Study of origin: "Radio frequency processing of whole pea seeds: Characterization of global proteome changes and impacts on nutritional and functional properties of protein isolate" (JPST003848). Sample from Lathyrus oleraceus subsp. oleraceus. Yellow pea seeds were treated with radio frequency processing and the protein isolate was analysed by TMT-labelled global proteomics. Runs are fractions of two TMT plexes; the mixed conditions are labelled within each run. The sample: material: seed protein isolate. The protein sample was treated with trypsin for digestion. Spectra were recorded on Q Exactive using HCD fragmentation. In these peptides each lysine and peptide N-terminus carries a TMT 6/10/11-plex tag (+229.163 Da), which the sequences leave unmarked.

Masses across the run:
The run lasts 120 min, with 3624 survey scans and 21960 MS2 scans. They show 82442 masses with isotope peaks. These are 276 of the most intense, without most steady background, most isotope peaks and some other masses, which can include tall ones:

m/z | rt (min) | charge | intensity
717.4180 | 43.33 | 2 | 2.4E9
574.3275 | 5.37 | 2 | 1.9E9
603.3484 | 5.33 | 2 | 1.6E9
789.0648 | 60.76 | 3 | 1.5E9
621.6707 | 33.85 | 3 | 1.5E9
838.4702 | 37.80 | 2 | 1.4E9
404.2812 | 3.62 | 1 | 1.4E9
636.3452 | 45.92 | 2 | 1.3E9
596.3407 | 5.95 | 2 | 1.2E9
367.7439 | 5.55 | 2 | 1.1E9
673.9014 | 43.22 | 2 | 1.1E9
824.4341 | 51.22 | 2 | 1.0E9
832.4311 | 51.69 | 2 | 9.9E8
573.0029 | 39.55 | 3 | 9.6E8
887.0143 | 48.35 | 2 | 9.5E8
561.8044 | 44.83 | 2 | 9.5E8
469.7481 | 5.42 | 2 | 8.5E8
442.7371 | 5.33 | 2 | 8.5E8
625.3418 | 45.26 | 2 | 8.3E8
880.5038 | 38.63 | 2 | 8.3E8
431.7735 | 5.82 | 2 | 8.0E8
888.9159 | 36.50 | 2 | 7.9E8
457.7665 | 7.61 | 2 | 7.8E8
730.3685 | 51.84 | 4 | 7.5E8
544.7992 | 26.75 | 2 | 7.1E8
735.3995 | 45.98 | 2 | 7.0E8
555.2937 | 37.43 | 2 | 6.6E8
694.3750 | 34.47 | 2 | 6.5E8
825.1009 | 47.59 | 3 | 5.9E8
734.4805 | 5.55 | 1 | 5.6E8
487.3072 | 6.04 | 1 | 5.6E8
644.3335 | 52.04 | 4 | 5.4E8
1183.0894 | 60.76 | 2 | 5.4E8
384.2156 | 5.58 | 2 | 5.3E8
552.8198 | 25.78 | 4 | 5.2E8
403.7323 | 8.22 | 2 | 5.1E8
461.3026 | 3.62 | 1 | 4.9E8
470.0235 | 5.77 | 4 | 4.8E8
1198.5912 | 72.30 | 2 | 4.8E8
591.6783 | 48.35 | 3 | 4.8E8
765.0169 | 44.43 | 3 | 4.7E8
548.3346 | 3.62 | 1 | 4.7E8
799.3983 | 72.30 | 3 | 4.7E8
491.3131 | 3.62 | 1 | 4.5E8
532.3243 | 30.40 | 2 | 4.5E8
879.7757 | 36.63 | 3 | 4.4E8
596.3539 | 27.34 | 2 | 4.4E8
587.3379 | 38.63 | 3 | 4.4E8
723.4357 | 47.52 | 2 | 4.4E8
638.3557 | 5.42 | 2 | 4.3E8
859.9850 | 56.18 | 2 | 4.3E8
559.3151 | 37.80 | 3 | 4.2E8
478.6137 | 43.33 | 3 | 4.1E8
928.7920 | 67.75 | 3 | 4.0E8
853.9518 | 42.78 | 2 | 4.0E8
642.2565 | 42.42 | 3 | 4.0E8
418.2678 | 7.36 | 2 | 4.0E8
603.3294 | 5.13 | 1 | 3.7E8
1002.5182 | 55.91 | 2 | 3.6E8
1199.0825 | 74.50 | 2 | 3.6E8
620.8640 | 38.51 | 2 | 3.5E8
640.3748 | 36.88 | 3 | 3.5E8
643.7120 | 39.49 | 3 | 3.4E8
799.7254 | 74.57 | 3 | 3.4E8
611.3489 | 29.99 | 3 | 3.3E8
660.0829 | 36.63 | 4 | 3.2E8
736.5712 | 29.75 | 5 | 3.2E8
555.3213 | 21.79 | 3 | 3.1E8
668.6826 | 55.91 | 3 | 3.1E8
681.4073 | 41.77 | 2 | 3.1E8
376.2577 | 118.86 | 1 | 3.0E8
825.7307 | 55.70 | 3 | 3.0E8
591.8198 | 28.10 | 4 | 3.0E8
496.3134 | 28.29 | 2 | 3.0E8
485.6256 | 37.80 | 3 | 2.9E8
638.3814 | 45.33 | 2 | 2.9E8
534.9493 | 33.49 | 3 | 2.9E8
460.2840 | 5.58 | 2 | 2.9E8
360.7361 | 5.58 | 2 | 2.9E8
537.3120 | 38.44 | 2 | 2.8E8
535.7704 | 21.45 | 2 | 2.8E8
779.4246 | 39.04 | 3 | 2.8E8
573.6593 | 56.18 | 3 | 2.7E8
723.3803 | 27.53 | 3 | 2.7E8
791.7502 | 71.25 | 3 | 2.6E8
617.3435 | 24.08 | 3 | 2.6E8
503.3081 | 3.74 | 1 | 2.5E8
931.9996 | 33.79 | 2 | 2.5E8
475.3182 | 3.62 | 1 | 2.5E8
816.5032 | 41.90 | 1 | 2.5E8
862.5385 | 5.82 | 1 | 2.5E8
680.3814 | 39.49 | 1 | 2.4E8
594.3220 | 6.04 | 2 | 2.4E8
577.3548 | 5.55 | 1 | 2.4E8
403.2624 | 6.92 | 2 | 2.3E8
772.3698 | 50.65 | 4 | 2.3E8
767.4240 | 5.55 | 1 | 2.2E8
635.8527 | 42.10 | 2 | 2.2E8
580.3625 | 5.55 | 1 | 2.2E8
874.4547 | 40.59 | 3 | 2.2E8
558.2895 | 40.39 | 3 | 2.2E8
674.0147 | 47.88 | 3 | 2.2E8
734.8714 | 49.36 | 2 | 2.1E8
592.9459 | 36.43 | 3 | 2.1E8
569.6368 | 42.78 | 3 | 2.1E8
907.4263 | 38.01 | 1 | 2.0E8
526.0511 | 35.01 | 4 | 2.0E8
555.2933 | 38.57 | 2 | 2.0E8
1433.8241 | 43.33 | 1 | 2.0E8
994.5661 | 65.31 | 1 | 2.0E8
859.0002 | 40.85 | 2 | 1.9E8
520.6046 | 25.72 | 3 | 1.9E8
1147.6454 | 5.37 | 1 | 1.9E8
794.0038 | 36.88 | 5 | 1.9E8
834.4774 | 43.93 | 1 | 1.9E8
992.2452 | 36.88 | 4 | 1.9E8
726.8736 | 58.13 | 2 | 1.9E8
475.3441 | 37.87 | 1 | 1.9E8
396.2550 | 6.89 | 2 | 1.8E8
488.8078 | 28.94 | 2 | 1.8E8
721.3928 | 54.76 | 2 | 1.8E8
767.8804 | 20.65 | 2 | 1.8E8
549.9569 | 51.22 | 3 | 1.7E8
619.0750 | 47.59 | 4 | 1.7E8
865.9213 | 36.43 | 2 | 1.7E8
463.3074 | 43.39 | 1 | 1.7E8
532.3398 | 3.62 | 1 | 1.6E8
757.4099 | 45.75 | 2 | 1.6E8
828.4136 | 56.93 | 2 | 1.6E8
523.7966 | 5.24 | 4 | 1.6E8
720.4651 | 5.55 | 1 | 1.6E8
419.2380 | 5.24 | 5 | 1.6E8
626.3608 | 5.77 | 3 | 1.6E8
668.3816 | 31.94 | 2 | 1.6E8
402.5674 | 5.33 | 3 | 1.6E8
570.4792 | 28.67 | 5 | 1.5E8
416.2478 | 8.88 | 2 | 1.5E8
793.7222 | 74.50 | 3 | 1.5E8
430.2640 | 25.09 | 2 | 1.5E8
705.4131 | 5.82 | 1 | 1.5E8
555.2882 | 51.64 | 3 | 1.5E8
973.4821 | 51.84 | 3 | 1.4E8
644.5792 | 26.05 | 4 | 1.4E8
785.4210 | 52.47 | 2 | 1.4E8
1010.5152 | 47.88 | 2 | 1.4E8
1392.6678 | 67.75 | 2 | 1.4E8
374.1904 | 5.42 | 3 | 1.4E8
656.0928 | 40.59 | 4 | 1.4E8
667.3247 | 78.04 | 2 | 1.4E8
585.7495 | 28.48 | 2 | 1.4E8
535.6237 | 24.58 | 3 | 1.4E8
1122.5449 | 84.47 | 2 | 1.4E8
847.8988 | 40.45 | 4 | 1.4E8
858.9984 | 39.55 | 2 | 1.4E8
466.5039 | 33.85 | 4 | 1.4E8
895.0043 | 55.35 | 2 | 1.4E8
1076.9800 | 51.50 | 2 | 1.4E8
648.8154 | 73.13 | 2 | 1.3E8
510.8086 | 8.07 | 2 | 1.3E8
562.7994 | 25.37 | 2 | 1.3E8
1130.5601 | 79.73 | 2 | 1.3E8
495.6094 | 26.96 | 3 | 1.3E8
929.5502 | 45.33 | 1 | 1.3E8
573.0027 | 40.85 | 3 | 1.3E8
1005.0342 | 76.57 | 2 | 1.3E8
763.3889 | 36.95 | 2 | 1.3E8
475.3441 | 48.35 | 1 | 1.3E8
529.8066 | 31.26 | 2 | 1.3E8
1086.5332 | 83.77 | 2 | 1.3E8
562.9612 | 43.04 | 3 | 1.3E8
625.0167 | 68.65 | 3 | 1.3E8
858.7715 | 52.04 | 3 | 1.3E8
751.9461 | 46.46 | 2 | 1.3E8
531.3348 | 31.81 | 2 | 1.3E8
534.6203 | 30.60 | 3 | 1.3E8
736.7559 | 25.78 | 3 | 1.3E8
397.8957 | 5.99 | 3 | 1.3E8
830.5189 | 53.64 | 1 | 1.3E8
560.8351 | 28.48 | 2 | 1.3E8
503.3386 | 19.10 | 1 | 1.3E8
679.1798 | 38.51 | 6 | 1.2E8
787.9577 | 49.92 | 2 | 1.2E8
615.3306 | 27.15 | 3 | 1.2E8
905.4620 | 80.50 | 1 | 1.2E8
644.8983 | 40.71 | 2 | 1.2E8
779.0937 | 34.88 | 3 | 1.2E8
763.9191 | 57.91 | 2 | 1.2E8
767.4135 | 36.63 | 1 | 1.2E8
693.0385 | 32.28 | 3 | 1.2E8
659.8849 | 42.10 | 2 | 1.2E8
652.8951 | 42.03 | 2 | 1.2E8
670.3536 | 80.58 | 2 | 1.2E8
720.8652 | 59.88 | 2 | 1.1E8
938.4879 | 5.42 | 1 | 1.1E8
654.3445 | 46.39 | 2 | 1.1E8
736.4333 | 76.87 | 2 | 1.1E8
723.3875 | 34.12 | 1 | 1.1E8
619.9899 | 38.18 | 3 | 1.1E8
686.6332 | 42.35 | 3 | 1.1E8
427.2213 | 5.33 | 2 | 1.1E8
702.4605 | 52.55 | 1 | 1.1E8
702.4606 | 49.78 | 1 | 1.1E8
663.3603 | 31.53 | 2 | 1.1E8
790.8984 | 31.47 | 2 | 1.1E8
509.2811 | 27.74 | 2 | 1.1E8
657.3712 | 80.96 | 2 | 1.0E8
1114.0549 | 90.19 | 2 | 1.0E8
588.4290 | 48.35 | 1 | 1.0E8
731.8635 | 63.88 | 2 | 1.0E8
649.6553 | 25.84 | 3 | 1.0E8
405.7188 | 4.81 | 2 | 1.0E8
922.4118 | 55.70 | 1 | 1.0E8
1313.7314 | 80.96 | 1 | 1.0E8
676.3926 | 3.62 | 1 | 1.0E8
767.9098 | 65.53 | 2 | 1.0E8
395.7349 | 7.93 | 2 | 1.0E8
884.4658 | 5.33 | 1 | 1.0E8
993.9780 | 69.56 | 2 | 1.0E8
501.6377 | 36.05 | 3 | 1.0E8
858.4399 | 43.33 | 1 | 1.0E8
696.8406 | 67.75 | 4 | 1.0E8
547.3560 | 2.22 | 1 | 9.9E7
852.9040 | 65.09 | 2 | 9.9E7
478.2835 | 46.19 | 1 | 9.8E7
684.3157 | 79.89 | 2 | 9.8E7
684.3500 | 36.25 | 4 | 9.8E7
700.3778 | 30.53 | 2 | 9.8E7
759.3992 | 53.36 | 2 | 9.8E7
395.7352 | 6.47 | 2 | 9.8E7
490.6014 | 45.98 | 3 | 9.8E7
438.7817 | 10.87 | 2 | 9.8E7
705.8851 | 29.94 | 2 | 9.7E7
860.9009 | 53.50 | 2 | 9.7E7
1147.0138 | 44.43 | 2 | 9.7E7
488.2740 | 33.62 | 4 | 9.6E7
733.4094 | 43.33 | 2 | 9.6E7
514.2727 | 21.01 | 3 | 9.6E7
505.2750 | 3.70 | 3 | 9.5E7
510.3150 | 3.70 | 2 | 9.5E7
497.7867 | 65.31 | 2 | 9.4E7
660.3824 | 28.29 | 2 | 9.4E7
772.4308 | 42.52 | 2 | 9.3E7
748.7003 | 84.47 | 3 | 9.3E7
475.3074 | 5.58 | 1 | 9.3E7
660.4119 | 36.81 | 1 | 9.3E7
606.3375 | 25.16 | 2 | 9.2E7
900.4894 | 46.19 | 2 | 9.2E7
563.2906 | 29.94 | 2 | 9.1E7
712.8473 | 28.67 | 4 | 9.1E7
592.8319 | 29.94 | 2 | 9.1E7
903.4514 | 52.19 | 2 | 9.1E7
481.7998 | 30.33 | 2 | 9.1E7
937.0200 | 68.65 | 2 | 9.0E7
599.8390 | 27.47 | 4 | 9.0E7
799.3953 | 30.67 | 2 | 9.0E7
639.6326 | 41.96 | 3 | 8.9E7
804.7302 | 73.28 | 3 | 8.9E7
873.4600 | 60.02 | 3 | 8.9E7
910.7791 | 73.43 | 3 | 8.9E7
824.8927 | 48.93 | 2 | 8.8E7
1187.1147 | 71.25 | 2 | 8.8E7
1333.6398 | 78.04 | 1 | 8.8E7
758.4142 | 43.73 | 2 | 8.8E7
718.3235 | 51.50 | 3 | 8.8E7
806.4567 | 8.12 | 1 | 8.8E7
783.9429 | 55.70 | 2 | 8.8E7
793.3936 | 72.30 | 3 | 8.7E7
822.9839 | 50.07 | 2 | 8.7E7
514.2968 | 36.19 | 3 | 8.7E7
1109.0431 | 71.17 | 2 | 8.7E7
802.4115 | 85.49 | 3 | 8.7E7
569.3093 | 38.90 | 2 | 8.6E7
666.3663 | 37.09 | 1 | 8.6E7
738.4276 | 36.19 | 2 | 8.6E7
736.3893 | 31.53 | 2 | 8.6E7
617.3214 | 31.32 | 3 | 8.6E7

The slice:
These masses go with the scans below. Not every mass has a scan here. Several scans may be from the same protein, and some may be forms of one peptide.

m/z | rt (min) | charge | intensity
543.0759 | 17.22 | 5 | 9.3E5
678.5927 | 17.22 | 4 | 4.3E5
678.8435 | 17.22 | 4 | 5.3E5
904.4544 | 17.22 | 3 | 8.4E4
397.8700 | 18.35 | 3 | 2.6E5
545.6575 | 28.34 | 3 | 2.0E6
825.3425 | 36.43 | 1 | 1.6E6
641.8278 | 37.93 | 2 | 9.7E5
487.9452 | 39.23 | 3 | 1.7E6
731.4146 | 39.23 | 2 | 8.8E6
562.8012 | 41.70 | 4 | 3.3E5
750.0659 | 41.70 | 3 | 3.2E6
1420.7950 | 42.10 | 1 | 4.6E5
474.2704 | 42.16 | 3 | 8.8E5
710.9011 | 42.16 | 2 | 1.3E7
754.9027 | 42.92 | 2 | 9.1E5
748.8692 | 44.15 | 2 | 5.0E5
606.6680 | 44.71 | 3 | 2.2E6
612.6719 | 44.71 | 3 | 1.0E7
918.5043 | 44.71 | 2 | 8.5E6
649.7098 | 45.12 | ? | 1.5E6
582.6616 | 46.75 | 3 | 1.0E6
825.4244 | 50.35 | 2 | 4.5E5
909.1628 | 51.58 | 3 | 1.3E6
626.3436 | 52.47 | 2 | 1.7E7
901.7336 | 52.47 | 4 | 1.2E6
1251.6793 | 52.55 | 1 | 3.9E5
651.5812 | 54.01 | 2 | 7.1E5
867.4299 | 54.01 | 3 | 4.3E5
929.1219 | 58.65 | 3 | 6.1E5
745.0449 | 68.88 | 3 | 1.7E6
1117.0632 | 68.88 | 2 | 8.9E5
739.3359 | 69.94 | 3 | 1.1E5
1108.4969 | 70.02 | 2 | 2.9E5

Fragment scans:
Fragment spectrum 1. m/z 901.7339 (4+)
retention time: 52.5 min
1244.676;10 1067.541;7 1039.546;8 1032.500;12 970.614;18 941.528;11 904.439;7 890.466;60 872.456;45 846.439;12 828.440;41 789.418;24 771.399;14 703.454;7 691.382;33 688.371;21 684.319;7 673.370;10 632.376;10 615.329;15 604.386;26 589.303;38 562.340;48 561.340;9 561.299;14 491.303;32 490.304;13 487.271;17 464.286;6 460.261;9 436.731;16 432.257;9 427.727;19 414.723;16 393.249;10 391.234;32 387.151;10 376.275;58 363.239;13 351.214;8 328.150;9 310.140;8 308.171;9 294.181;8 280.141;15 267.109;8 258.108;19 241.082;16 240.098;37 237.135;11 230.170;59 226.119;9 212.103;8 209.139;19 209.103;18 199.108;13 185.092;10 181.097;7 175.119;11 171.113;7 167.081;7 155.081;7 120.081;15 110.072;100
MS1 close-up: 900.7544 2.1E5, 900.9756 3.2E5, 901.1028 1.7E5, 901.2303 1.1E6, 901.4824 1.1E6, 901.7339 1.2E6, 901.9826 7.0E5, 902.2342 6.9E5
Hits:
1. TEEVTTPPPVVAAHVPTETTATTTIHEGEK selected as M+2, 0.90
Protein: Dehydrin (KIW84_050139, A0A9D5AE83)
Assignments: 110.072 Imm-H | 890.466 b6 | 230.170 tag ion | 376.275 y1 | 562.340 y3 | 828.440 y5 | 589.303 b3 | 691.382 y4 | 391.234 internal PPPV | 789.418 b5 | 688.371 b4 | 209.139 internal HV-CO | 209.103 internal AH | 414.723 y5 2+ | 280.141 internal AAH | 199.108 internal TP | 490.304 internal PPPVV | 237.135 internal HV | 941.528 y6 | 673.370 y4-H2O | 393.249 internal PPVV | 1244.676 y9 | 460.261 b2 | 328.150 internal PTE | 308.171 internal AHV | 561.340 internal PPPVVA | 294.181 internal PPV | 267.109 internal HE | 310.140 internal PTE-H2O | 171.113 internal VA | 181.097 internal TP-H2O | 464.286 internal PPVVA

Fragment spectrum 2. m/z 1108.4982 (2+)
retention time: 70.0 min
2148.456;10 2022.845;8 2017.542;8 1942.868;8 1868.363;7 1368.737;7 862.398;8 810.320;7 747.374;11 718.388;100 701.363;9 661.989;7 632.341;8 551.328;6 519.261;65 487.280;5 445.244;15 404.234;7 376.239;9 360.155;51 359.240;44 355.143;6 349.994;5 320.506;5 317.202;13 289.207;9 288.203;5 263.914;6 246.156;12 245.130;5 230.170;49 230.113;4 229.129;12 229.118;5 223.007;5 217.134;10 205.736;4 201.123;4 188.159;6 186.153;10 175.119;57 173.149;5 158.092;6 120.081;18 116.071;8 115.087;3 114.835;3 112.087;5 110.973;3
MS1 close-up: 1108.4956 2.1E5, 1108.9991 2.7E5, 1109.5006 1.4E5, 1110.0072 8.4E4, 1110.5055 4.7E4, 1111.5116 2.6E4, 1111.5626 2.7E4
Hits:
1. SSDIDDDGDFSDPFDIAR, 0.99
Protein: Calcium-transporting ATPase (KIW84_013955, A0A9D5GYH7)
Assignments: 718.388 y6 | 519.261 b3 | 175.119 y1 | 360.155 internal DPF | 230.170 tag ion | 359.240 y3 | 120.081 Imm-F | 317.202 b1 | 229.129 y2-NH3 | 246.156 y2 | 747.374 b5 | 217.134 internal PF-CO | 289.207 a1 | 376.239 a2 | 701.363 y6-NH3 | 632.341 b4 | 862.398 b6 | 404.234 b2 | 158.092 y1-NH3 | 245.130 internal PF | 112.087 Imm-R-NH3 | 229.118 internal DI | 201.123 internal DI-CO

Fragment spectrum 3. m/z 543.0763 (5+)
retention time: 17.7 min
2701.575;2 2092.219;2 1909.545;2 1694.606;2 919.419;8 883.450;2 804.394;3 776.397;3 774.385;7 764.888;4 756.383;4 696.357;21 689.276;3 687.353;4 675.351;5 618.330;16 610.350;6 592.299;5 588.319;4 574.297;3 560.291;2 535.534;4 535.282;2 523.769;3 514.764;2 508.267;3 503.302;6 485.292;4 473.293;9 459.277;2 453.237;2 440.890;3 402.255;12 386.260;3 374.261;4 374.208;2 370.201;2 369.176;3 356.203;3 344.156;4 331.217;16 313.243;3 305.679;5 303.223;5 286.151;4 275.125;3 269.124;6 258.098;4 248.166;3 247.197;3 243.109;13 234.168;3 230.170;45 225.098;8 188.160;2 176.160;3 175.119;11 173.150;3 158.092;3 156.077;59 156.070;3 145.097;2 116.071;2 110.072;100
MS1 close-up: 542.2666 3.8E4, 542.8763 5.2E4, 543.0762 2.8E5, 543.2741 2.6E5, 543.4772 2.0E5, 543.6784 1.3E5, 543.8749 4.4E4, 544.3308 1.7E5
Hits:
1. TATDGEDKDHHKDETTSH, 0.99
Protein: Dehydrin (KIW84_050139, A0A9D5AE83)
Assignments: 110.072 Imm-H | 156.077 y1 | 230.170 tag ion | 696.357 b9 2+ | 331.217 b1 | 618.330 b4 | 243.109 y2 | 402.255 b2 | 473.293 internal DK | 225.098 y2-H2O | 919.419 b7 | 503.302 b3 | 610.350 internal KDH | 592.299 y8 2+ | 303.223 a1 | 675.351 b5 | 756.383 b14 3+ | 485.292 b3-H2O | 687.353 b9-H2O 2+ | 588.319 internal DKD | 344.156 y3 | 764.888 b10 2+ | 374.261 a2 | 275.125 internal HH | 523.769 y7 2+ | 440.890 y9 3+ | 804.394 b6 | 776.397 a6 | 689.276 y6 | 514.764 y7-H2O 2+

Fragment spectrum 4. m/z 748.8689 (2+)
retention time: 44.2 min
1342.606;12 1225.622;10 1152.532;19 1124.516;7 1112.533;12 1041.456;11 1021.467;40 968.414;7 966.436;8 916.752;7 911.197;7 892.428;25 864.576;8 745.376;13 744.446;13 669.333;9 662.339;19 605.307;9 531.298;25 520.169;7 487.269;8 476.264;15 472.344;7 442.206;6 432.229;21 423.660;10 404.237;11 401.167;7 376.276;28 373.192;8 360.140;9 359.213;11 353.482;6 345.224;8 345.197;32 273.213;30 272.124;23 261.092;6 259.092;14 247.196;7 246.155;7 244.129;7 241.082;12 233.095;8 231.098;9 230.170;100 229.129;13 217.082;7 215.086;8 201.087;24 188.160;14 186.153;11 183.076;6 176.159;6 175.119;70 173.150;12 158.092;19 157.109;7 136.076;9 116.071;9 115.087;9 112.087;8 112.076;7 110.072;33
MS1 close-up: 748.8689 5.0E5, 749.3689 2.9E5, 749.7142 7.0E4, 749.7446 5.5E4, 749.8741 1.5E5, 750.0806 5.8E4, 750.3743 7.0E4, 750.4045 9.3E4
Hits:
1. DSVMTEEMVAR, 0.99
Protein: Plant/T31B5-30 protein (KIW84_023854, A0A9D5BCE7)
Assignments: 230.170 tag ion | 175.119 y1 | 1021.467 b7 | 345.197 b1 | 892.428 b6 | 531.298 b3 | 432.229 b2 | 158.092 y1-NH3 | 662.339 b4 | 476.264 y4 | 745.376 b5-H2O | 229.129 y2-NH3 | 404.237 a2 | 605.307 y5 | 360.140 internal TEE | 112.087 Imm-R-NH3 | 345.224 y3 | 966.436 y8 | 246.155 y2 | 157.109 y1-H2O

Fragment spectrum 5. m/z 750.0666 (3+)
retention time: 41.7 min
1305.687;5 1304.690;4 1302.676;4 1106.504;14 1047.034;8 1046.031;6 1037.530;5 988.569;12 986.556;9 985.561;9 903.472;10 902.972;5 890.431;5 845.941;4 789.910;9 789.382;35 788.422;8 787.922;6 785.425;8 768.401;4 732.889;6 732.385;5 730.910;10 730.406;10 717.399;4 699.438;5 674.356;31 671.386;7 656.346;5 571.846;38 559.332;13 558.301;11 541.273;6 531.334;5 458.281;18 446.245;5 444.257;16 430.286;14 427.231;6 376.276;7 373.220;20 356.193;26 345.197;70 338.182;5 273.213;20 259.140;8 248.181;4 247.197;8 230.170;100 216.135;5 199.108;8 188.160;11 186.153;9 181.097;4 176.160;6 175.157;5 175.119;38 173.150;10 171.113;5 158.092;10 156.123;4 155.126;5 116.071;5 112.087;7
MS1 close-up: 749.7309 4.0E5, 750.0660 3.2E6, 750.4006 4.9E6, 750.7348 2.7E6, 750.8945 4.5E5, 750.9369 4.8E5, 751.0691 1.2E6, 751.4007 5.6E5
Hits:
1. DLTDDTTDKNLNAPTR, 0.99
Protein: SHSP domain-containing protein (KIW84_051231, A0A9D4WJP8)
Assignments: 230.170 tag ion | 345.197 b1 | 175.119 y1 | 571.846 y8 2+ | 789.382 b5 | 674.356 b4 | 356.193 y3-NH3 | 373.220 y3 | 458.281 b2 | 444.257 y4 | 1106.504 b8 | 430.286 a2 | 559.332 b3 | 558.301 y5 | 730.910 y11 2+ M+1 | 730.406 y11 2+ | 158.092 y1-NH3 | 903.472 b12 2+ M+1 | 199.108 internal PT | 259.140 y2-NH3 | 788.422 y12 2+ M+1 | 785.425 y7 | 671.386 y6 | 112.087 Imm-R-NH3 | 732.889 b9 2+ M+1 | 541.273 y5-NH3 | 787.922 y12 2+ | 427.231 y4-NH3 | 171.113 internal PT-CO | 890.431 b6 | 699.438 internal KNLN | 902.972 b12 2+ | 732.385 b9 2+ | 531.334 a3 | 1037.530 b15 2+ | 656.346 b4-H2O | 181.097 internal PT-H2O | 845.941 b11 2+ | 768.401 y7-NH3

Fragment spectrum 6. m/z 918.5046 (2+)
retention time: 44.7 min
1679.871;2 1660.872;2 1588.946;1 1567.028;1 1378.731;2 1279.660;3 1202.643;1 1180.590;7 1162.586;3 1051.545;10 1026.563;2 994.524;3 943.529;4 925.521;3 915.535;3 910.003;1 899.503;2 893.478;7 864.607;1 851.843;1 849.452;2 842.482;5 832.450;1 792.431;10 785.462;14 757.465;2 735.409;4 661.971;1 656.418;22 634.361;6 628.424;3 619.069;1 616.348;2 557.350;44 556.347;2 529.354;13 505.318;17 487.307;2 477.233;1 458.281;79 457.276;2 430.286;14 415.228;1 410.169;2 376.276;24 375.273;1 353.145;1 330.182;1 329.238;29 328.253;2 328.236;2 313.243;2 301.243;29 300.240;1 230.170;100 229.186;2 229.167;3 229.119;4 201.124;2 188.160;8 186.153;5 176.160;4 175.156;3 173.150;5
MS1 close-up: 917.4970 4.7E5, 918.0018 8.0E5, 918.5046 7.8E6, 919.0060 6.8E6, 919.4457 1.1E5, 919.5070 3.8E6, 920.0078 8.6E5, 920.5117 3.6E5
Hits:
1. VEVVEGTTGTEEK, 0.99
Protein: Dehydrin (KIW84_050139, A0A9D5AE83)
Assignments: 230.170 tag ion | 458.281 b2 | 557.350 b3 | 301.243 a1 | 329.238 b1 | 376.276 y1 | 656.418 b4 | 505.318 y2 | 430.286 a2 | 785.462 b5 | 529.354 a3 | 1051.545 y8 | 792.431 y5 | 1180.590 y9 | 893.478 y6 | 634.361 y3 | 842.482 b6 | 229.119 internal EV | 943.529 b7 | 735.409 y4 | 1162.586 y9-H2O | 1279.660 y10 | 915.535 a7 | 628.424 a4 | 994.524 y7 | 925.521 b7-H2O | 757.465 a5 | 201.124 internal EV-CO | 1378.731 y11 | 487.307 y2-H2O | 616.348 y3-H2O | 1026.563 b8-H2O | 1202.643 b10

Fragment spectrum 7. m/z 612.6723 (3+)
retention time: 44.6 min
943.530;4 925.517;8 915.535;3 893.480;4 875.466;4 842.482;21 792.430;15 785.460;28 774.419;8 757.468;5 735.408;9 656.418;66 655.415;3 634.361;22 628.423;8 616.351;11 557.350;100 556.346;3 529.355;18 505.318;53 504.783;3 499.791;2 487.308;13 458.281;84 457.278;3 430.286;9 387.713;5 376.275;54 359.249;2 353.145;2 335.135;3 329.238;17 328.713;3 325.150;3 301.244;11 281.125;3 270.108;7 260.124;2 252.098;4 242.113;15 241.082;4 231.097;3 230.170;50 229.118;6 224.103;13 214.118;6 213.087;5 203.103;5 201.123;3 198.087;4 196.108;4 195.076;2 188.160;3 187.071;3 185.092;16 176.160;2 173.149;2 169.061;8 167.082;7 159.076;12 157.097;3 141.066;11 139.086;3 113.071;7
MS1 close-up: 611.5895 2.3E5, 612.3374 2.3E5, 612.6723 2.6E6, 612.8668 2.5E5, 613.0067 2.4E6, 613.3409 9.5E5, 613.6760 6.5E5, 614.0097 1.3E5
Same neutral mass as scan 6, in a different charge state and at about the same time. Shared peaks include that scan's b6, b7, y1, y2, y3, y4, y5 and y6.
Hits:
1. VEVVEGTTGTEEK, 0.99
Protein: Dehydrin (KIW84_050139, A0A9D5AE83)
Assignments: 557.350 b3 | 458.281 b2 | 656.418 b4 | 376.275 y1 | 505.318 y2 | 230.170 tag ion | 785.460 b5 | 634.361 y3 | 842.482 b6 | 529.355 a3 | 329.238 b1 | 185.092 internal TT-H2O | 242.113 internal GTT-H2O | 792.430 y5 | 487.308 y2-H2O | 159.076 internal GT | 616.351 y3-H2O | 301.244 a1 | 141.066 internal GT-H2O | 430.286 a2 | 735.408 y4 | 169.061 internal EG-H2O | 925.517 b7-H2O | 774.419 y5-H2O | 628.423 a4 | 229.118 internal EV | 213.087 internal TE-H2O | 387.713 y5-H2O 2+ | 757.468 a5 | 203.103 internal TT | 875.466 y6-H2O | 943.530 b7 | 893.480 y6 | 231.097 internal TE | 915.535 a7 | 187.071 internal EG | 201.123 internal EV-CO | 359.249 y1-NH3 | 260.124 internal GTT

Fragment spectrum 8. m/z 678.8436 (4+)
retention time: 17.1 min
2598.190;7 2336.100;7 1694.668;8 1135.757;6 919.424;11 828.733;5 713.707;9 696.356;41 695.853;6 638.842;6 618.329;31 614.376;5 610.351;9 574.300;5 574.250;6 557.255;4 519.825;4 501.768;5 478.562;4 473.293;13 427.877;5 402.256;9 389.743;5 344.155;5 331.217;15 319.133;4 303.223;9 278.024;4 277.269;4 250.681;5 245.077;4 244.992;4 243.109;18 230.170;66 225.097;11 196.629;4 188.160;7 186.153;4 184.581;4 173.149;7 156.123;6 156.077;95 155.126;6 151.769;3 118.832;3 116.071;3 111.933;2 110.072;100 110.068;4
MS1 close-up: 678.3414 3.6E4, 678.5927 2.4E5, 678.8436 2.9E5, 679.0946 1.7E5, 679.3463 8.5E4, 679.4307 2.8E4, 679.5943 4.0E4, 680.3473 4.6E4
Hits:
1. TATDGEDKDHHKDETTSH selected as M+1, 0.99
Protein: Dehydrin (KIW84_050139, A0A9D5AE83)
Assignments: 110.072 Imm-H | 156.077 y1 | 230.170 tag ion | 696.356 b9 2+ | 618.329 b4 | 243.109 y2 | 331.217 b1 | 473.293 internal DK | 225.097 y2-H2O | 919.424 b7 | 303.223 a1 | 610.351 internal KDH | 402.256 b2 | 574.250 y5 | 638.842 b8 2+ | 344.155 y3 | 245.077 internal ED

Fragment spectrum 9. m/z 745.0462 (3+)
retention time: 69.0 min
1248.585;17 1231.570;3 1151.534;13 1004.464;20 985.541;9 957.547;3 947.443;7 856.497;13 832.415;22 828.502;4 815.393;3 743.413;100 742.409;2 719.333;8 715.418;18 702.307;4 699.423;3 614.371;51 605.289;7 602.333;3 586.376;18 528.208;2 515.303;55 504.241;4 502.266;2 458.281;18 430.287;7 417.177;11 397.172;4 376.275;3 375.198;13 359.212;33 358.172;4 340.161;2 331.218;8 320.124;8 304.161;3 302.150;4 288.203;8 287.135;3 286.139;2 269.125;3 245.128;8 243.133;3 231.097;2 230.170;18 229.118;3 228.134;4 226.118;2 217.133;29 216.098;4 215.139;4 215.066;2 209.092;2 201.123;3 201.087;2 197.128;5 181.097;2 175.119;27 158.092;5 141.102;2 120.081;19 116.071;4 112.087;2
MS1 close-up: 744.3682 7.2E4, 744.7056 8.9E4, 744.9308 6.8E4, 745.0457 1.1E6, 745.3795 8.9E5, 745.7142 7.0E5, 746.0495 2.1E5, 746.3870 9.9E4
Hits:
1. EVGVEIEPFGDLNTEAER, 0.99
Protein: aspartate--tRNA ligase (KIW84_060721, A0A9D4W273)
Assignments: 743.413 b5 | 515.303 b3 | 614.371 b4 | 359.212 b1 | 217.133 internal PF-CO | 175.119 y1 | 832.415 y7 | 1004.464 y9 | 120.081 Imm-F | 586.376 a4 | 458.281 b2 | 715.418 a5 | 230.170 tag ion | 1248.585 y11 | 375.198 y3 | 856.497 b6 | 1151.534 y10 | 417.177 internal PFGD | 985.541 b7 | 320.124 internal FGD | 331.218 a1 | 719.333 y6 | 245.128 internal PF | 605.289 y5 | 947.443 y8 | 430.287 a2 | 158.092 y1-NH3 | 302.150 internal PFG | 215.139 internal EI-CO | 358.172 y3-NH3 | 702.307 y6-NH3 | 504.241 y4 | 828.502 a6 | 216.098 internal NT | 228.134 internal LN | 229.118 internal VE | 304.161 y2 | 1231.570 y11-NH3 | 201.123 internal VE-CO | 815.393 y7-NH3 | 243.133 internal EI | 957.547 a7 | 287.135 y2-NH3 | 201.087 internal EA | 231.097 internal TE | 112.087 Imm-R-NH3 | 286.139 internal GVE

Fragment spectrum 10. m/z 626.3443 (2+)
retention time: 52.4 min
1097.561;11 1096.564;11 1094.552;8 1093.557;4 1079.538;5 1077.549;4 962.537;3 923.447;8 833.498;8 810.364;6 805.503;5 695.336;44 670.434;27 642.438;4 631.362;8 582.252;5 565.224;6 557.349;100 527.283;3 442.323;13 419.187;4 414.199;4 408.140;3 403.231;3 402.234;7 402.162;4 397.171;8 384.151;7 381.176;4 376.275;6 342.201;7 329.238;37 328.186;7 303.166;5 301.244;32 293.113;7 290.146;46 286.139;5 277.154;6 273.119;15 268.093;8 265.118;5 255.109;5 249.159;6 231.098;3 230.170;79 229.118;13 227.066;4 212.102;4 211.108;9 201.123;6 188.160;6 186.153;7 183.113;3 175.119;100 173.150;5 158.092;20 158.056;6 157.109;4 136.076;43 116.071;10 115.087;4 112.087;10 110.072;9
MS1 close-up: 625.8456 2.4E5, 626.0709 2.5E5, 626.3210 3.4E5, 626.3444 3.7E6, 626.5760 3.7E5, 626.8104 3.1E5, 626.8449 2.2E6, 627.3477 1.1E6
Hits:
1. VLDIYEDR, 0.99
Protein: glutathione transferase (KIW84_055426, A0A9D5AFS8)
Assignments: 557.349 b3 | 175.119 y1 | 230.170 tag ion | 290.146 y2 | 695.336 y5 | 136.076 Imm-Y | 329.238 b1 | 301.244 a1 | 670.434 b4 | 158.092 y1-NH3 | 273.119 y2-NH3 | 229.118 internal LD | 442.323 b2 | 112.087 Imm-R-NH3 | 397.171 y6-NH3 2+ | 833.498 b5 | 923.447 y7 | 293.113 internal YE | 342.201 internal LDI | 565.224 y4-NH3 | 201.123 internal LD-CO | 277.154 internal IY | 249.159 internal IY-CO | 810.364 y6 | 265.118 internal YE-CO | 582.252 y4 | 805.503 a5 | 642.438 a4 | 419.187 y3 | 157.109 y1-H2O | 402.162 y3-NH3 | 962.537 b6 | 408.140 internal YED

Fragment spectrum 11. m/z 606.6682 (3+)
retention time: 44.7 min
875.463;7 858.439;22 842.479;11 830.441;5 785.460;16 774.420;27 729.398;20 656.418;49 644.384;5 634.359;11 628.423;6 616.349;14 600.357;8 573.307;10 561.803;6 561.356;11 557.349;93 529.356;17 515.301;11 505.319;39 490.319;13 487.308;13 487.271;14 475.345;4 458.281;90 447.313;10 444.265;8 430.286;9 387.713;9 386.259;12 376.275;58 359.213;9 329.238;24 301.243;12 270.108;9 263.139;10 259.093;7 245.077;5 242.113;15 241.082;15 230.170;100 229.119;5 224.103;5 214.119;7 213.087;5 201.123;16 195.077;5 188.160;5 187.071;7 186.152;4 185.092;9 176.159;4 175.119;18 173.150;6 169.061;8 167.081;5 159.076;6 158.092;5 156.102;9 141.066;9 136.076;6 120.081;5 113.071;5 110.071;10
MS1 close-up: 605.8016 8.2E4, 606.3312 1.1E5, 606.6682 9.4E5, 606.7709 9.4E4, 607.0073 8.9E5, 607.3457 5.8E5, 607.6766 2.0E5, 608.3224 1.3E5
Compared with scan 6, this peptide measures about 18.01 Da lighter. The peaks in common include that scan's b2, b3, b4, b5, b6, y1, y2 and y3. Shifted by that mass: scan 6's y5 to 774.420, y6 to 875.463.
Hits:
1. VEVVEGTTGT(-h2o)EEK, 0.75
2. VEVVEGTTGTE(-h2o)EK, 0.10
3. VEVVEGTT(-h2o)GTEEK, 0.05
The doubt is over which residue is modified.
Protein: Dehydrin (KIW84_050139, A0A9D5AE83)
Assignments for the first candidate: 230.170 tag ion | 557.349 b3 | 458.281 b2 | 376.275 y1 | 656.418 b4 | 505.319 y2 | 774.420 y5 | 329.238 b1 | 858.439 y6-NH3 | 529.356 a3 | 785.460 b5 | 201.123 internal EV-CO | 241.082 internal EE-H2O | 242.113 internal TGT(-h2o) | 616.349 y3-H2O | 487.308 y2-H2O | 301.243 a1 | 634.359 y3 | 842.479 b6 | 141.066 internal GT(-h2o) | 430.286 a2 | 387.713 y5 2+ | 270.108 internal GT(-h2o)E | 185.092 internal T(-h2o)E-CO | 169.061 internal EG-H2O | 259.093 internal EE | 187.071 internal EG | 875.463 y6 | 628.423 a4 | 159.076 internal GT | 195.077 internal T(-h2o)E-H2O | 229.119 internal EV | 213.087 internal T(-h2o)E | 224.103 internal TGT(-h2o)-H2O | 113.071 internal GT(-h2o)-CO

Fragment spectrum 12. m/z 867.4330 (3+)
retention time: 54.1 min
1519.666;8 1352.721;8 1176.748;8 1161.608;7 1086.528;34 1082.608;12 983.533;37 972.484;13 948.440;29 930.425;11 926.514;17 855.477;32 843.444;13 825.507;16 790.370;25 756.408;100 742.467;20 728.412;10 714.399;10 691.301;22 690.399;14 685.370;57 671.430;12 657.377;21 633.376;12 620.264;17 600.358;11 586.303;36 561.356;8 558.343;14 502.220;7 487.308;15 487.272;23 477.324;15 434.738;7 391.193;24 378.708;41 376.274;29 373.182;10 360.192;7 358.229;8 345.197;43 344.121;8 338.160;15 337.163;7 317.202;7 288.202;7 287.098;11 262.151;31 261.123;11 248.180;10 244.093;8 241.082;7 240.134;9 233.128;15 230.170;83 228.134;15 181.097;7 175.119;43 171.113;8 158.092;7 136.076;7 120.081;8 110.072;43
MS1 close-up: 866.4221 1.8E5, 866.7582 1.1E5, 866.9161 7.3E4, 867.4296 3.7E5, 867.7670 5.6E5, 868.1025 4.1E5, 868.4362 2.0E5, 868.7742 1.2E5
Hits:
1. DPSGVAVAGVGGGDGNLGTVAGGDESR, 0.99
Protein: RRM domain-containing protein (KIW84_054736, A0A9D5AHU2)
Assignments: 756.408 b6 | 230.170 tag ion | 685.370 b5 | 345.197 b1 | 175.119 y1 | 983.533 b9 | 586.303 b4 | 855.477 b7 | 262.151 y2 | 948.440 y10 | 790.370 y8 | 391.193 y3 | 691.301 y7 | 657.377 a5 | 926.514 b8 | 620.264 y6 | 228.134 internal NL | 1082.608 b10 | 287.098 internal DGN | 930.425 y10-H2O | 728.412 a6 | 373.182 y3-H2O | 171.113 internal VA | 344.121 internal GDGN | 158.092 y1-NH3 | 317.202 a1

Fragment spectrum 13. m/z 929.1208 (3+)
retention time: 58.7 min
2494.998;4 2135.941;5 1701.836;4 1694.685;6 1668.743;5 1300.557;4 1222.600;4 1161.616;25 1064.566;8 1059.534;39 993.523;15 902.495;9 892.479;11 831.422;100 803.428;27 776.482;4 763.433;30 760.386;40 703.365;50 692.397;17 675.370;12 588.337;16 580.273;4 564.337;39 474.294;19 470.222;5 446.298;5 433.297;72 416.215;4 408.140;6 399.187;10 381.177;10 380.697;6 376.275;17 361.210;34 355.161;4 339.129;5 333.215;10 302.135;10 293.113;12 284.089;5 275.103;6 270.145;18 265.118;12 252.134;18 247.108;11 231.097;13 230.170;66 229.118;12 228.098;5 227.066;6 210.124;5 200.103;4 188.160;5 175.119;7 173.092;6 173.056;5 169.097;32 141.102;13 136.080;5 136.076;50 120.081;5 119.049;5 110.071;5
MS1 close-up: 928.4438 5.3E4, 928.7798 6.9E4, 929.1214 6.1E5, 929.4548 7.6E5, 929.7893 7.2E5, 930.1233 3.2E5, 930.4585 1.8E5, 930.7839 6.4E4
Hits:
1. MLNDGAVEYEDGTPATEAQMGK, 0.99
Protein: Cytochrome c domain-containing protein (KIW84_012175, A0A9D5GVW0)
Assignments: 831.422 b6 | 433.297 y2 | 230.170 tag ion | 136.076 Imm-Y | 703.365 b4 | 760.386 b5 | 564.337 y3 | 1059.534 b8 | 361.210 b1 | 169.097 internal PA | 763.433 y5 | 803.428 a6 | 1161.616 y9 | 474.294 b2 | 252.134 internal TPA-H2O | 270.145 internal TPA | 692.397 y4 | 376.275 y1 | 588.337 b3 | 993.523 y7 | 141.102 internal PA-CO | 231.097 internal TE | 265.118 internal EY-CO | 675.370 y4-NH3 | 229.118 internal VE | 293.113 internal EY | 892.479 y6 | 399.187 internal PATE | 333.215 a1 | 302.135 internal ATE | 1064.566 y8 | 173.092 internal AT | 408.140 internal YED | 275.103 internal EY-H2O | 446.298 a2 | 470.222 internal PATEA | 173.056 internal DG | 1222.600 b9 | 200.103 internal AQ

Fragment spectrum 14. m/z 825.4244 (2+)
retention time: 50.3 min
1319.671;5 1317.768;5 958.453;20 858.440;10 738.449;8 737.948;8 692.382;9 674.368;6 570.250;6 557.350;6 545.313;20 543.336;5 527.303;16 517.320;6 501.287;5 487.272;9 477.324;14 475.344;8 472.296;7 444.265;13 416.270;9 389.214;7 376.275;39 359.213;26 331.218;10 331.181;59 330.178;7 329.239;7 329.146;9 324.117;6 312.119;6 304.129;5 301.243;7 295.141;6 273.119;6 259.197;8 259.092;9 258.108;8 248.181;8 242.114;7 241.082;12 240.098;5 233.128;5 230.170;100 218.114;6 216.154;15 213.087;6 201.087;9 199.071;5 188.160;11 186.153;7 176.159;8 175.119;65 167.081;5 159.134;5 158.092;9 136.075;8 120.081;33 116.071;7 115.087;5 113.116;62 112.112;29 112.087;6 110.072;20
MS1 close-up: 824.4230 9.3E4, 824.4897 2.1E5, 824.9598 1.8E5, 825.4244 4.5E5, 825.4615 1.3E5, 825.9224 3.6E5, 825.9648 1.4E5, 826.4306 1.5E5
Hits:
1. DLSFPGSAQEVDR, 0.40
Assignments: 230.170 tag ion | 175.119 y1 | 120.081 Imm-F | 545.313 b3 | 958.453 y9 | 527.303 b3-H2O | 158.092 y1-NH3 | 329.146 internal AQE | 692.382 b4 | 389.214 y3 | 242.114 internal PGS | 112.087 Imm-R-NH3 | 674.368 b4-H2O | 570.250 internal PGSAQE | 273.119 y2-NH3 | 517.320 a3

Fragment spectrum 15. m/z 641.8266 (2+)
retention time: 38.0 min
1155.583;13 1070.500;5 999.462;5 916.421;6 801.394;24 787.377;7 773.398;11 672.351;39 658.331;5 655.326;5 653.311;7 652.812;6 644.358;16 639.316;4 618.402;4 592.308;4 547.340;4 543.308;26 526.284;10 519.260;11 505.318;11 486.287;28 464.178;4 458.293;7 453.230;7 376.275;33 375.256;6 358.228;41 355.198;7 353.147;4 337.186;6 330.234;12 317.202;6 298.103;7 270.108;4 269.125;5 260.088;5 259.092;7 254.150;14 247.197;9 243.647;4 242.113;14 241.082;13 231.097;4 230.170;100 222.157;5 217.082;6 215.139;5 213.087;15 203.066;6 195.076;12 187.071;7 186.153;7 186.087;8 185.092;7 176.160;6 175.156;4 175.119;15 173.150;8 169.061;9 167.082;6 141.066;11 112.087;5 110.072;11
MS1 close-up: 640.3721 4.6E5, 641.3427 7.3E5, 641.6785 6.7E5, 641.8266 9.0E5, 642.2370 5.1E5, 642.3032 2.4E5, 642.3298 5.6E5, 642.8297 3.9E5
Hits: no reliable match

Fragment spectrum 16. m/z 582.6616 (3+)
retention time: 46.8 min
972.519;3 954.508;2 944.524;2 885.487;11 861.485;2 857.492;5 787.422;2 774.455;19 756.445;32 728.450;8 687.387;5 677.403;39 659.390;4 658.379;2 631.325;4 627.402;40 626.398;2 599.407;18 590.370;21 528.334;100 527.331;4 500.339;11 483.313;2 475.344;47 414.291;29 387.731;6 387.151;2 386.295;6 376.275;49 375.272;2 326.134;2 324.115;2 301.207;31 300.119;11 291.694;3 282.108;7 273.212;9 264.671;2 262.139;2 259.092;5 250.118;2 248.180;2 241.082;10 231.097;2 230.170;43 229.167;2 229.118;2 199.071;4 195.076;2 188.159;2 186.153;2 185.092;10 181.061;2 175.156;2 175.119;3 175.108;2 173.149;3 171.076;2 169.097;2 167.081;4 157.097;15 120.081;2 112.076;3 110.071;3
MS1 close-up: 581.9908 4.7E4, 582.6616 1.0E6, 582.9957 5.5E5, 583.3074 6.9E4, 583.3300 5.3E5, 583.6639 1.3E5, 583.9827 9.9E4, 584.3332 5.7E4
Hits:
1. ALNVEESPSDVK, 0.99
Protein: Glutaredoxin-dependent peroxiredoxin (prx, Q6KBB1)
Assignments: 528.334 b3 | 376.275 y1 | 475.344 y2 | 230.170 tag ion | 627.402 b4 | 677.403 y4 | 756.445 b5 | 301.207 b1 | 414.291 b2 | 590.370 y3 | 774.455 y5 | 599.407 a4 | 157.097 internal SP-CO | 500.339 a3 | 885.487 b6 | 300.119 internal PSD | 185.092 internal SP | 241.082 internal EE-H2O | 273.212 a1 | 728.450 a5 | 282.108 internal PSD-H2O | 387.731 y5 2+ | 386.295 a2 | 857.492 a6 | 259.092 internal EE | 659.390 y4-H2O | 167.081 internal SP-H2O | 972.519 b7 | 861.485 y6 | 954.508 b7-H2O | 229.118 internal VE | 944.524 a7 | 387.151 internal SPSD | 231.097 internal EE-CO

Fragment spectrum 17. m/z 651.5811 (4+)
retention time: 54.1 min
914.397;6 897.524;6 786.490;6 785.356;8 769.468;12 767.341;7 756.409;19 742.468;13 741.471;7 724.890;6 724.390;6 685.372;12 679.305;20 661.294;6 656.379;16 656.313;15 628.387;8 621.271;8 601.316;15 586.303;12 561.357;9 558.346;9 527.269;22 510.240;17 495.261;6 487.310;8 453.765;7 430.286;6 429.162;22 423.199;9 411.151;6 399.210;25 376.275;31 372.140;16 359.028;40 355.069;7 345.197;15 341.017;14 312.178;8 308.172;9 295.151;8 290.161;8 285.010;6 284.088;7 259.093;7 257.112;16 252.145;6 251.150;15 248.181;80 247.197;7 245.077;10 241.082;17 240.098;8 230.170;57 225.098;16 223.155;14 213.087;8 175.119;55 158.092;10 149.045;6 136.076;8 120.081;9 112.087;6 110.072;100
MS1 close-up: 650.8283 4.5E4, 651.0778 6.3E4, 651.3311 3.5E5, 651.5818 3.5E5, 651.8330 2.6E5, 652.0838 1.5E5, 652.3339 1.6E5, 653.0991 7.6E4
Hits:
1. DPSGVAVAGVGGGDGNLGTVAGGDESR selected as M+3, 0.55
Protein: RRM domain-containing protein (KIW84_054736, A0A9D5AHU2), if the peptide is right
Assignments: 230.170 tag ion | 175.119 y1 | 756.409 b6 | 345.197 b1 | 685.372 b5 | 586.303 b4 | 158.092 y1-NH3 | 112.087 Imm-R-NH3

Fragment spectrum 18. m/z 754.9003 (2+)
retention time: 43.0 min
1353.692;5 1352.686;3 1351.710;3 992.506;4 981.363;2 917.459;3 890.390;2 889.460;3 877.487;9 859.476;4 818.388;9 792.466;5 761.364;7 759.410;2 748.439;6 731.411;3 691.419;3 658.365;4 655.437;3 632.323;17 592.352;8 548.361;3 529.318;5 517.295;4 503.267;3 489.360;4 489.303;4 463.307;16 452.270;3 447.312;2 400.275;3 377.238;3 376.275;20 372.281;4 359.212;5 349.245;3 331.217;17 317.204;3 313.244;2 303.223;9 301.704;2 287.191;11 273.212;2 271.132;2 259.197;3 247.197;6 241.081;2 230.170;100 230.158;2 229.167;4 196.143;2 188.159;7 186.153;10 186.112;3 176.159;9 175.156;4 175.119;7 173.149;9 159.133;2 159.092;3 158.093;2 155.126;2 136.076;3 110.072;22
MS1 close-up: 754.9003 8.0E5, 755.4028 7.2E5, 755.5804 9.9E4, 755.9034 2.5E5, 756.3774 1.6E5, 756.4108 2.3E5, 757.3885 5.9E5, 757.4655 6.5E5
Hits:
1. TWDEGVESK, 0.90
Protein: Glutaredoxin-dependent peroxiredoxin (prx, Q6KBB1)
Assignments: 230.170 tag ion | 376.275 y1 | 632.323 b3 | 331.217 b1 | 463.307 y2 | 818.388 b5 | 877.487 y6 | 303.223 a1 | 592.352 y3 | 761.364 b4 | 748.439 y5 | 489.303 a2 | 859.476 y6-H2O | 517.295 b2 | 992.506 y7 | 159.092 Imm-W | 917.459 b6 | 889.460 a6 | 731.411 y5-NH3 | 691.419 y4

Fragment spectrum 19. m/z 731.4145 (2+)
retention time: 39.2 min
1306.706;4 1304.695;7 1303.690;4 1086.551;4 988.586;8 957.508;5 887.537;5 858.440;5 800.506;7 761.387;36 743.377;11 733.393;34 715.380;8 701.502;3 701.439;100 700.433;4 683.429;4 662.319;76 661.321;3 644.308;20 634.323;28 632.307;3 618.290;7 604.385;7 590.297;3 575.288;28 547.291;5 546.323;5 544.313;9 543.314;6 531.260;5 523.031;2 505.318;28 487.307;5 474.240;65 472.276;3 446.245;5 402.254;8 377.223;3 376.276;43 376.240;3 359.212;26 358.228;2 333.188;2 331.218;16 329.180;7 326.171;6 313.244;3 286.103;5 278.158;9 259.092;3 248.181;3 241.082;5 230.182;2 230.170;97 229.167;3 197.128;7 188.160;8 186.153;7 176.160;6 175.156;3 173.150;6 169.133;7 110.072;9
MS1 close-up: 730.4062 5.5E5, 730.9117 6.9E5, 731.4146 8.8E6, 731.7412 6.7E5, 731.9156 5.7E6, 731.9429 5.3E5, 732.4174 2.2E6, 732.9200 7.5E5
Hits:
1. EDTSVPVEK, 0.99
Protein: Dehydrin (KIW84_050139, A0A9D5AE83)
Assignments: 701.439 y4 | 230.170 tag ion | 662.319 b4 | 474.240 b2 | 376.276 y1 | 761.387 b5 | 733.393 a5 | 505.318 y2 | 575.288 b3 | 634.323 a4 | 359.212 b1 | 644.308 b4-H2O | 331.218 a1 | 743.377 b5-H2O | 988.586 y7 | 197.128 internal VP | 800.506 y5 | 169.133 internal VP-CO | 604.385 y3 | 326.171 internal PVE | 446.245 a2 | 858.440 b6 | 487.307 y2-H2O | 887.537 y6 | 547.291 a3 | 957.508 b7 | 683.429 y4-H2O | 1086.551 b8

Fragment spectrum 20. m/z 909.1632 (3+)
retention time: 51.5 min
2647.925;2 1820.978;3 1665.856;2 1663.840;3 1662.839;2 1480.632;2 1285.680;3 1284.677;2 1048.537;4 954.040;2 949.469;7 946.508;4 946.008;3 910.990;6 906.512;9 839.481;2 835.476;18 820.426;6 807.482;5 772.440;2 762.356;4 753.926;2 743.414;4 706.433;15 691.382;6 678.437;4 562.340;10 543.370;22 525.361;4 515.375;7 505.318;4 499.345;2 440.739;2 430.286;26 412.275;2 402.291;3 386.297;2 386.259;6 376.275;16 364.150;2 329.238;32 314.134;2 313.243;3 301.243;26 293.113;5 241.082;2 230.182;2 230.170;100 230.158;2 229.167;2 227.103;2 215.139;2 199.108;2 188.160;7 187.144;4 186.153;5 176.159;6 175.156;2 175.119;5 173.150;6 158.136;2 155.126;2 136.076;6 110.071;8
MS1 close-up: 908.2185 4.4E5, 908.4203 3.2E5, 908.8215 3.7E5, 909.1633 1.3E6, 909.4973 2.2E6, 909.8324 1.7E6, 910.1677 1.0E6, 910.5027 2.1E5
Hits:
1. VTLYEAPSETKVEEEGEK, 0.99
Protein: Dehydrin (KIW84_050139, A0A9D5AE83)
Assignments: 230.170 tag ion | 329.238 b1 | 301.243 a1 | 430.286 b2 | 543.370 b3 | 835.476 b5 | 376.275 y1 | 706.433 b4 | 562.340 y3 | 906.512 b6 | 949.469 y6 | 515.375 a3 | 136.076 Imm-Y | 820.426 y5 | 691.382 y4 | 807.482 a5 | 293.113 internal YE | 946.508 y13 2+ M+1 | 187.144 internal TL-CO | 525.361 b3-H2O | 1048.537 y7 | 505.318 y2 | 678.437 a4 | 946.008 y13 2+ | 402.291 a2 | 839.481 b11 2+ | 314.134 internal PSE | 412.275 b2-H2O | 753.926 y9 2+ | 772.440 internal PSETK | 215.139 internal TL | 364.150 internal YEA

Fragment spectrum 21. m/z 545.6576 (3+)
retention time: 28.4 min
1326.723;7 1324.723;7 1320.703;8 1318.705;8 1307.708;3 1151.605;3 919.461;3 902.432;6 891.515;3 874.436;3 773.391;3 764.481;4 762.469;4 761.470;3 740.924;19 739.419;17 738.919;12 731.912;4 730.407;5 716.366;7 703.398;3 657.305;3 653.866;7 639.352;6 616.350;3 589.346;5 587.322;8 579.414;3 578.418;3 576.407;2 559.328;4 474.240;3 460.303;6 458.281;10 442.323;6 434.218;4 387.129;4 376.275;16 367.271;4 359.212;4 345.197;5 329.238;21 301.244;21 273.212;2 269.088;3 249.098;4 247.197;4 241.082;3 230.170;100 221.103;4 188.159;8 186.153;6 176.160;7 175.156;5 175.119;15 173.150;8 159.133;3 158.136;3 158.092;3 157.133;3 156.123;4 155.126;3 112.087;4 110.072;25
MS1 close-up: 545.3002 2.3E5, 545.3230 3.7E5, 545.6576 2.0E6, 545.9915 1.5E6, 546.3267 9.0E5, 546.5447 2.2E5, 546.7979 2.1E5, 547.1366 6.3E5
Hits:
1. VEEEGEKK, 0.99
Protein: Dehydrin (KIW84_050139, A0A9D5AE83)
Assignments: 230.170 tag ion | 301.244 a1 | 329.238 b1 | 376.275 y1 | 458.281 b2 | 587.322 b3 | 716.366 b4 | 653.866 y7 2+ | 460.303 y4 2+ | 902.432 b6 | 589.346 y6 2+ | 559.328 a3 | 367.271 y2 2+ | 773.391 b5 | 874.436 a6

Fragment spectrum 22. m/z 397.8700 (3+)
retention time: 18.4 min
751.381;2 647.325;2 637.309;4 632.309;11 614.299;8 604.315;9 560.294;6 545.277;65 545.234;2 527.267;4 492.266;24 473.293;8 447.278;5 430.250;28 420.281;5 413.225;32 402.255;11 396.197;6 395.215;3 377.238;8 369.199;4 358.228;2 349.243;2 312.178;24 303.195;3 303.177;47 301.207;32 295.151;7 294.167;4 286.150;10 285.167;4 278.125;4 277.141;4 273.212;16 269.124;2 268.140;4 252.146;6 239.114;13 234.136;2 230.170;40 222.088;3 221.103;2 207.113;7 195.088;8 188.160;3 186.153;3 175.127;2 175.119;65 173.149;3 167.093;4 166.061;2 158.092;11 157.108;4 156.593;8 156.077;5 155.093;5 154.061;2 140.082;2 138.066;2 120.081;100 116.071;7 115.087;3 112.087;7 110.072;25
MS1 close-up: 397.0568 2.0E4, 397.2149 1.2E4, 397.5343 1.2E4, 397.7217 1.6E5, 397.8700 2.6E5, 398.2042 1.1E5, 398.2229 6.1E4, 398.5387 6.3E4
Hits:
1. AEDSFTHR, 0.99
Protein: aspartate--tRNA ligase (KIW84_060721, A0A9D4W273)
Assignments: 120.081 Imm-F | 175.119 y1 | 545.277 b3 | 230.170 tag ion | 413.225 y3 | 301.207 b1 | 430.250 b2 | 110.072 Imm-H | 312.178 y2 | 273.212 a1 | 239.114 internal TH | 158.092 y1-NH3 | 402.255 a2 | 632.309 b4 | 604.315 a4 | 156.593 y2 2+ | 614.299 b4-H2O | 112.087 Imm-R-NH3 | 295.151 y2-NH3 | 560.294 y4 | 396.197 y3-NH3 | 527.267 b3-H2O | 157.108 y1-H2O | 294.167 y2-H2O | 395.215 y3-H2O | 647.325 y5 | 221.103 internal TH-H2O

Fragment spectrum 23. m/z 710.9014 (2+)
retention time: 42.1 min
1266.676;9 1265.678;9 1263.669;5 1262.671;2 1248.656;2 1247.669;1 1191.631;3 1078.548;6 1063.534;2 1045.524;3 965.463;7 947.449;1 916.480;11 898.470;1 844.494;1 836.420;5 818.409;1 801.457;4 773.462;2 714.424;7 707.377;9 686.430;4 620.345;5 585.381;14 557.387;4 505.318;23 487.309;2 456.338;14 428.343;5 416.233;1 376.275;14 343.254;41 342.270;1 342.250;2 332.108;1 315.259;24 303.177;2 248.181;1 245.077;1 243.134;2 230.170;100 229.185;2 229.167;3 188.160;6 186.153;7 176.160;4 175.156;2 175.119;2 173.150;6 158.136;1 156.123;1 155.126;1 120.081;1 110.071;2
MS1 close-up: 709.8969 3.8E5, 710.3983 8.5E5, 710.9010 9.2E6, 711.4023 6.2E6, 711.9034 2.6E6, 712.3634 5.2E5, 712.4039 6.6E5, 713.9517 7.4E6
Hits:
1. LIEESDEK, 0.99
Protein: glutathione transferase (KIW84_055426, A0A9D5AFS8)
Assignments: 230.170 tag ion | 343.254 b1 | 315.259 a1 | 505.318 y2 | 376.275 y1 | 585.381 b3 | 456.338 b2 | 916.480 b6 | 707.377 y4 | 714.424 b4 | 965.463 y6 | 1078.548 y7 | 836.420 y5 | 428.343 a2 | 620.345 y3 | 557.387 a3 | 686.430 a4 | 801.457 b5 | 1045.524 b7 | 487.309 y2-H2O | 773.462 a5 | 243.134 internal IE | 947.449 y6-H2O | 332.108 internal ESD | 818.409 y5-H2O | 898.470 b6-H2O | 245.077 internal DE

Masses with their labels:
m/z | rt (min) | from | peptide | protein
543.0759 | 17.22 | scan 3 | TATDGEDKDHHKDETTSH | Dehydrin (A0A9D5AE83)
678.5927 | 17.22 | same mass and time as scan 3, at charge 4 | TATDGEDKDHHKDETTSH | Dehydrin (A0A9D5AE83)
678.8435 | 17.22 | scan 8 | TATDGEDKDHHKDETTSH selected as M+1 | Dehydrin (A0A9D5AE83)
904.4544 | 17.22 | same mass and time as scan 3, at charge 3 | TATDGEDKDHHKDETTSH | Dehydrin (A0A9D5AE83)
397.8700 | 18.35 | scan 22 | AEDSFTHR | aspartate--tRNA ligase (A0A9D4W273)
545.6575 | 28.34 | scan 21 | VEEEGEKK | Dehydrin (A0A9D5AE83)
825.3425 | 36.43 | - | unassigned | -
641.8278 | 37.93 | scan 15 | unassigned | -
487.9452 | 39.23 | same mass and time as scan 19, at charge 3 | EDTSVPVEK | Dehydrin (A0A9D5AE83)
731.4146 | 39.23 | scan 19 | EDTSVPVEK | Dehydrin (A0A9D5AE83)
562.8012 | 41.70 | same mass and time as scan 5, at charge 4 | DLTDDTTDKNLNAPTR | SHSP domain-containing protein (A0A9D4WJP8)
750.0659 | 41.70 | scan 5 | DLTDDTTDKNLNAPTR | SHSP domain-containing protein (A0A9D4WJP8)
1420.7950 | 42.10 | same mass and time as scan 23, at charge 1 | LIEESDEK | glutathione transferase (A0A9D5AFS8)
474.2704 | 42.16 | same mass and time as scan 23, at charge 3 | LIEESDEK | glutathione transferase (A0A9D5AFS8)
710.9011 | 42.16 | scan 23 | LIEESDEK | glutathione transferase (A0A9D5AFS8)
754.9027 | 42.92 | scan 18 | TWDEGVESK | prx
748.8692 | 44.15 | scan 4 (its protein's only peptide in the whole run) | DSVMTEEMVAR | Plant/T31B5-30 protein (A0A9D5BCE7) (rests on one peptide)
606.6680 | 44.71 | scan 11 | VEVVEGTTGT(-h2o)EEK (site uncertain) | Dehydrin (A0A9D5AE83)
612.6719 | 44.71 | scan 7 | VEVVEGTTGTEEK | Dehydrin (A0A9D5AE83)
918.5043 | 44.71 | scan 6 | VEVVEGTTGTEEK | Dehydrin (A0A9D5AE83)
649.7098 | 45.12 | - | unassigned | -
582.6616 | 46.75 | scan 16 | ALNVEESPSDVK | prx
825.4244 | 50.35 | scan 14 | DLSFPGSAQEVDR (only a guess) | -
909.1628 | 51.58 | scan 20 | VTLYEAPSETKVEEEGEK | Dehydrin (A0A9D5AE83)
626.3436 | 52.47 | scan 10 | VLDIYEDR | glutathione transferase (A0A9D5AFS8)
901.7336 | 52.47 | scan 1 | TEEVTTPPPVVAAHVPTETTATTTIHEGEK selected as M+2 | Dehydrin (A0A9D5AE83)
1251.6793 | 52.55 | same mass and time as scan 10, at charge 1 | VLDIYEDR | glutathione transferase (A0A9D5AFS8)
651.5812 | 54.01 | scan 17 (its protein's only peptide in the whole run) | DPSGVAVAGVGGGDGNLGTVAGGDESR selected as M+3 (uncertain) | RRM domain-containing protein (A0A9D5AHU2), if the peptide is right (rests on one peptide)
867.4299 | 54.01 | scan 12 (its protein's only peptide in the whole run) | DPSGVAVAGVGGGDGNLGTVAGGDESR | RRM domain-containing protein (A0A9D5AHU2) (rests on one peptide)
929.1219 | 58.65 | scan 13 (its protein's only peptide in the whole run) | MLNDGAVEYEDGTPATEAQMGK | Cytochrome c domain-containing protein (A0A9D5GVW0) (rests on one peptide)
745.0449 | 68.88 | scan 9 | EVGVEIEPFGDLNTEAER | aspartate--tRNA ligase (A0A9D4W273)
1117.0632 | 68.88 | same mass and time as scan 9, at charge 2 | EVGVEIEPFGDLNTEAER | aspartate--tRNA ligase (A0A9D4W273)
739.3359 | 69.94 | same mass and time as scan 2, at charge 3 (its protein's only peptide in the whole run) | SSDIDDDGDFSDPFDIAR | Calcium-transporting ATPase (A0A9D5GYH7) (rests on one peptide)
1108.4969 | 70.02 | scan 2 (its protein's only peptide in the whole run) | SSDIDDDGDFSDPFDIAR | Calcium-transporting ATPase (A0A9D5GYH7) (rests on one peptide)

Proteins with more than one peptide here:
- Scans 1, 3, 6, 7, 8, 11, 19, 20 and 21: 6 peptides of Dehydrin (KIW84_050139, A0A9D5AE83). These scans cover residues 56-74, 113-134, 152-181 and 199-216 of its 216 residues.
- Scans 9 and 22: 2 peptides of aspartate--tRNA ligase (KIW84_060721, A0A9D4W273). These scans cover residues 311-318 and 394-411 of its 538 residues.
- Scans 10 and 23: 2 peptides of glutathione transferase (KIW84_055426, A0A9D5AFS8). These scans cover residues 121-128 and 132-139 of its 205 residues.
- Scans 16 and 18: 2 peptides of Glutaredoxin-dependent peroxiredoxin (prx, Q6KBB1). These scans cover residues 51-59 and 177-188 of its 199 residues.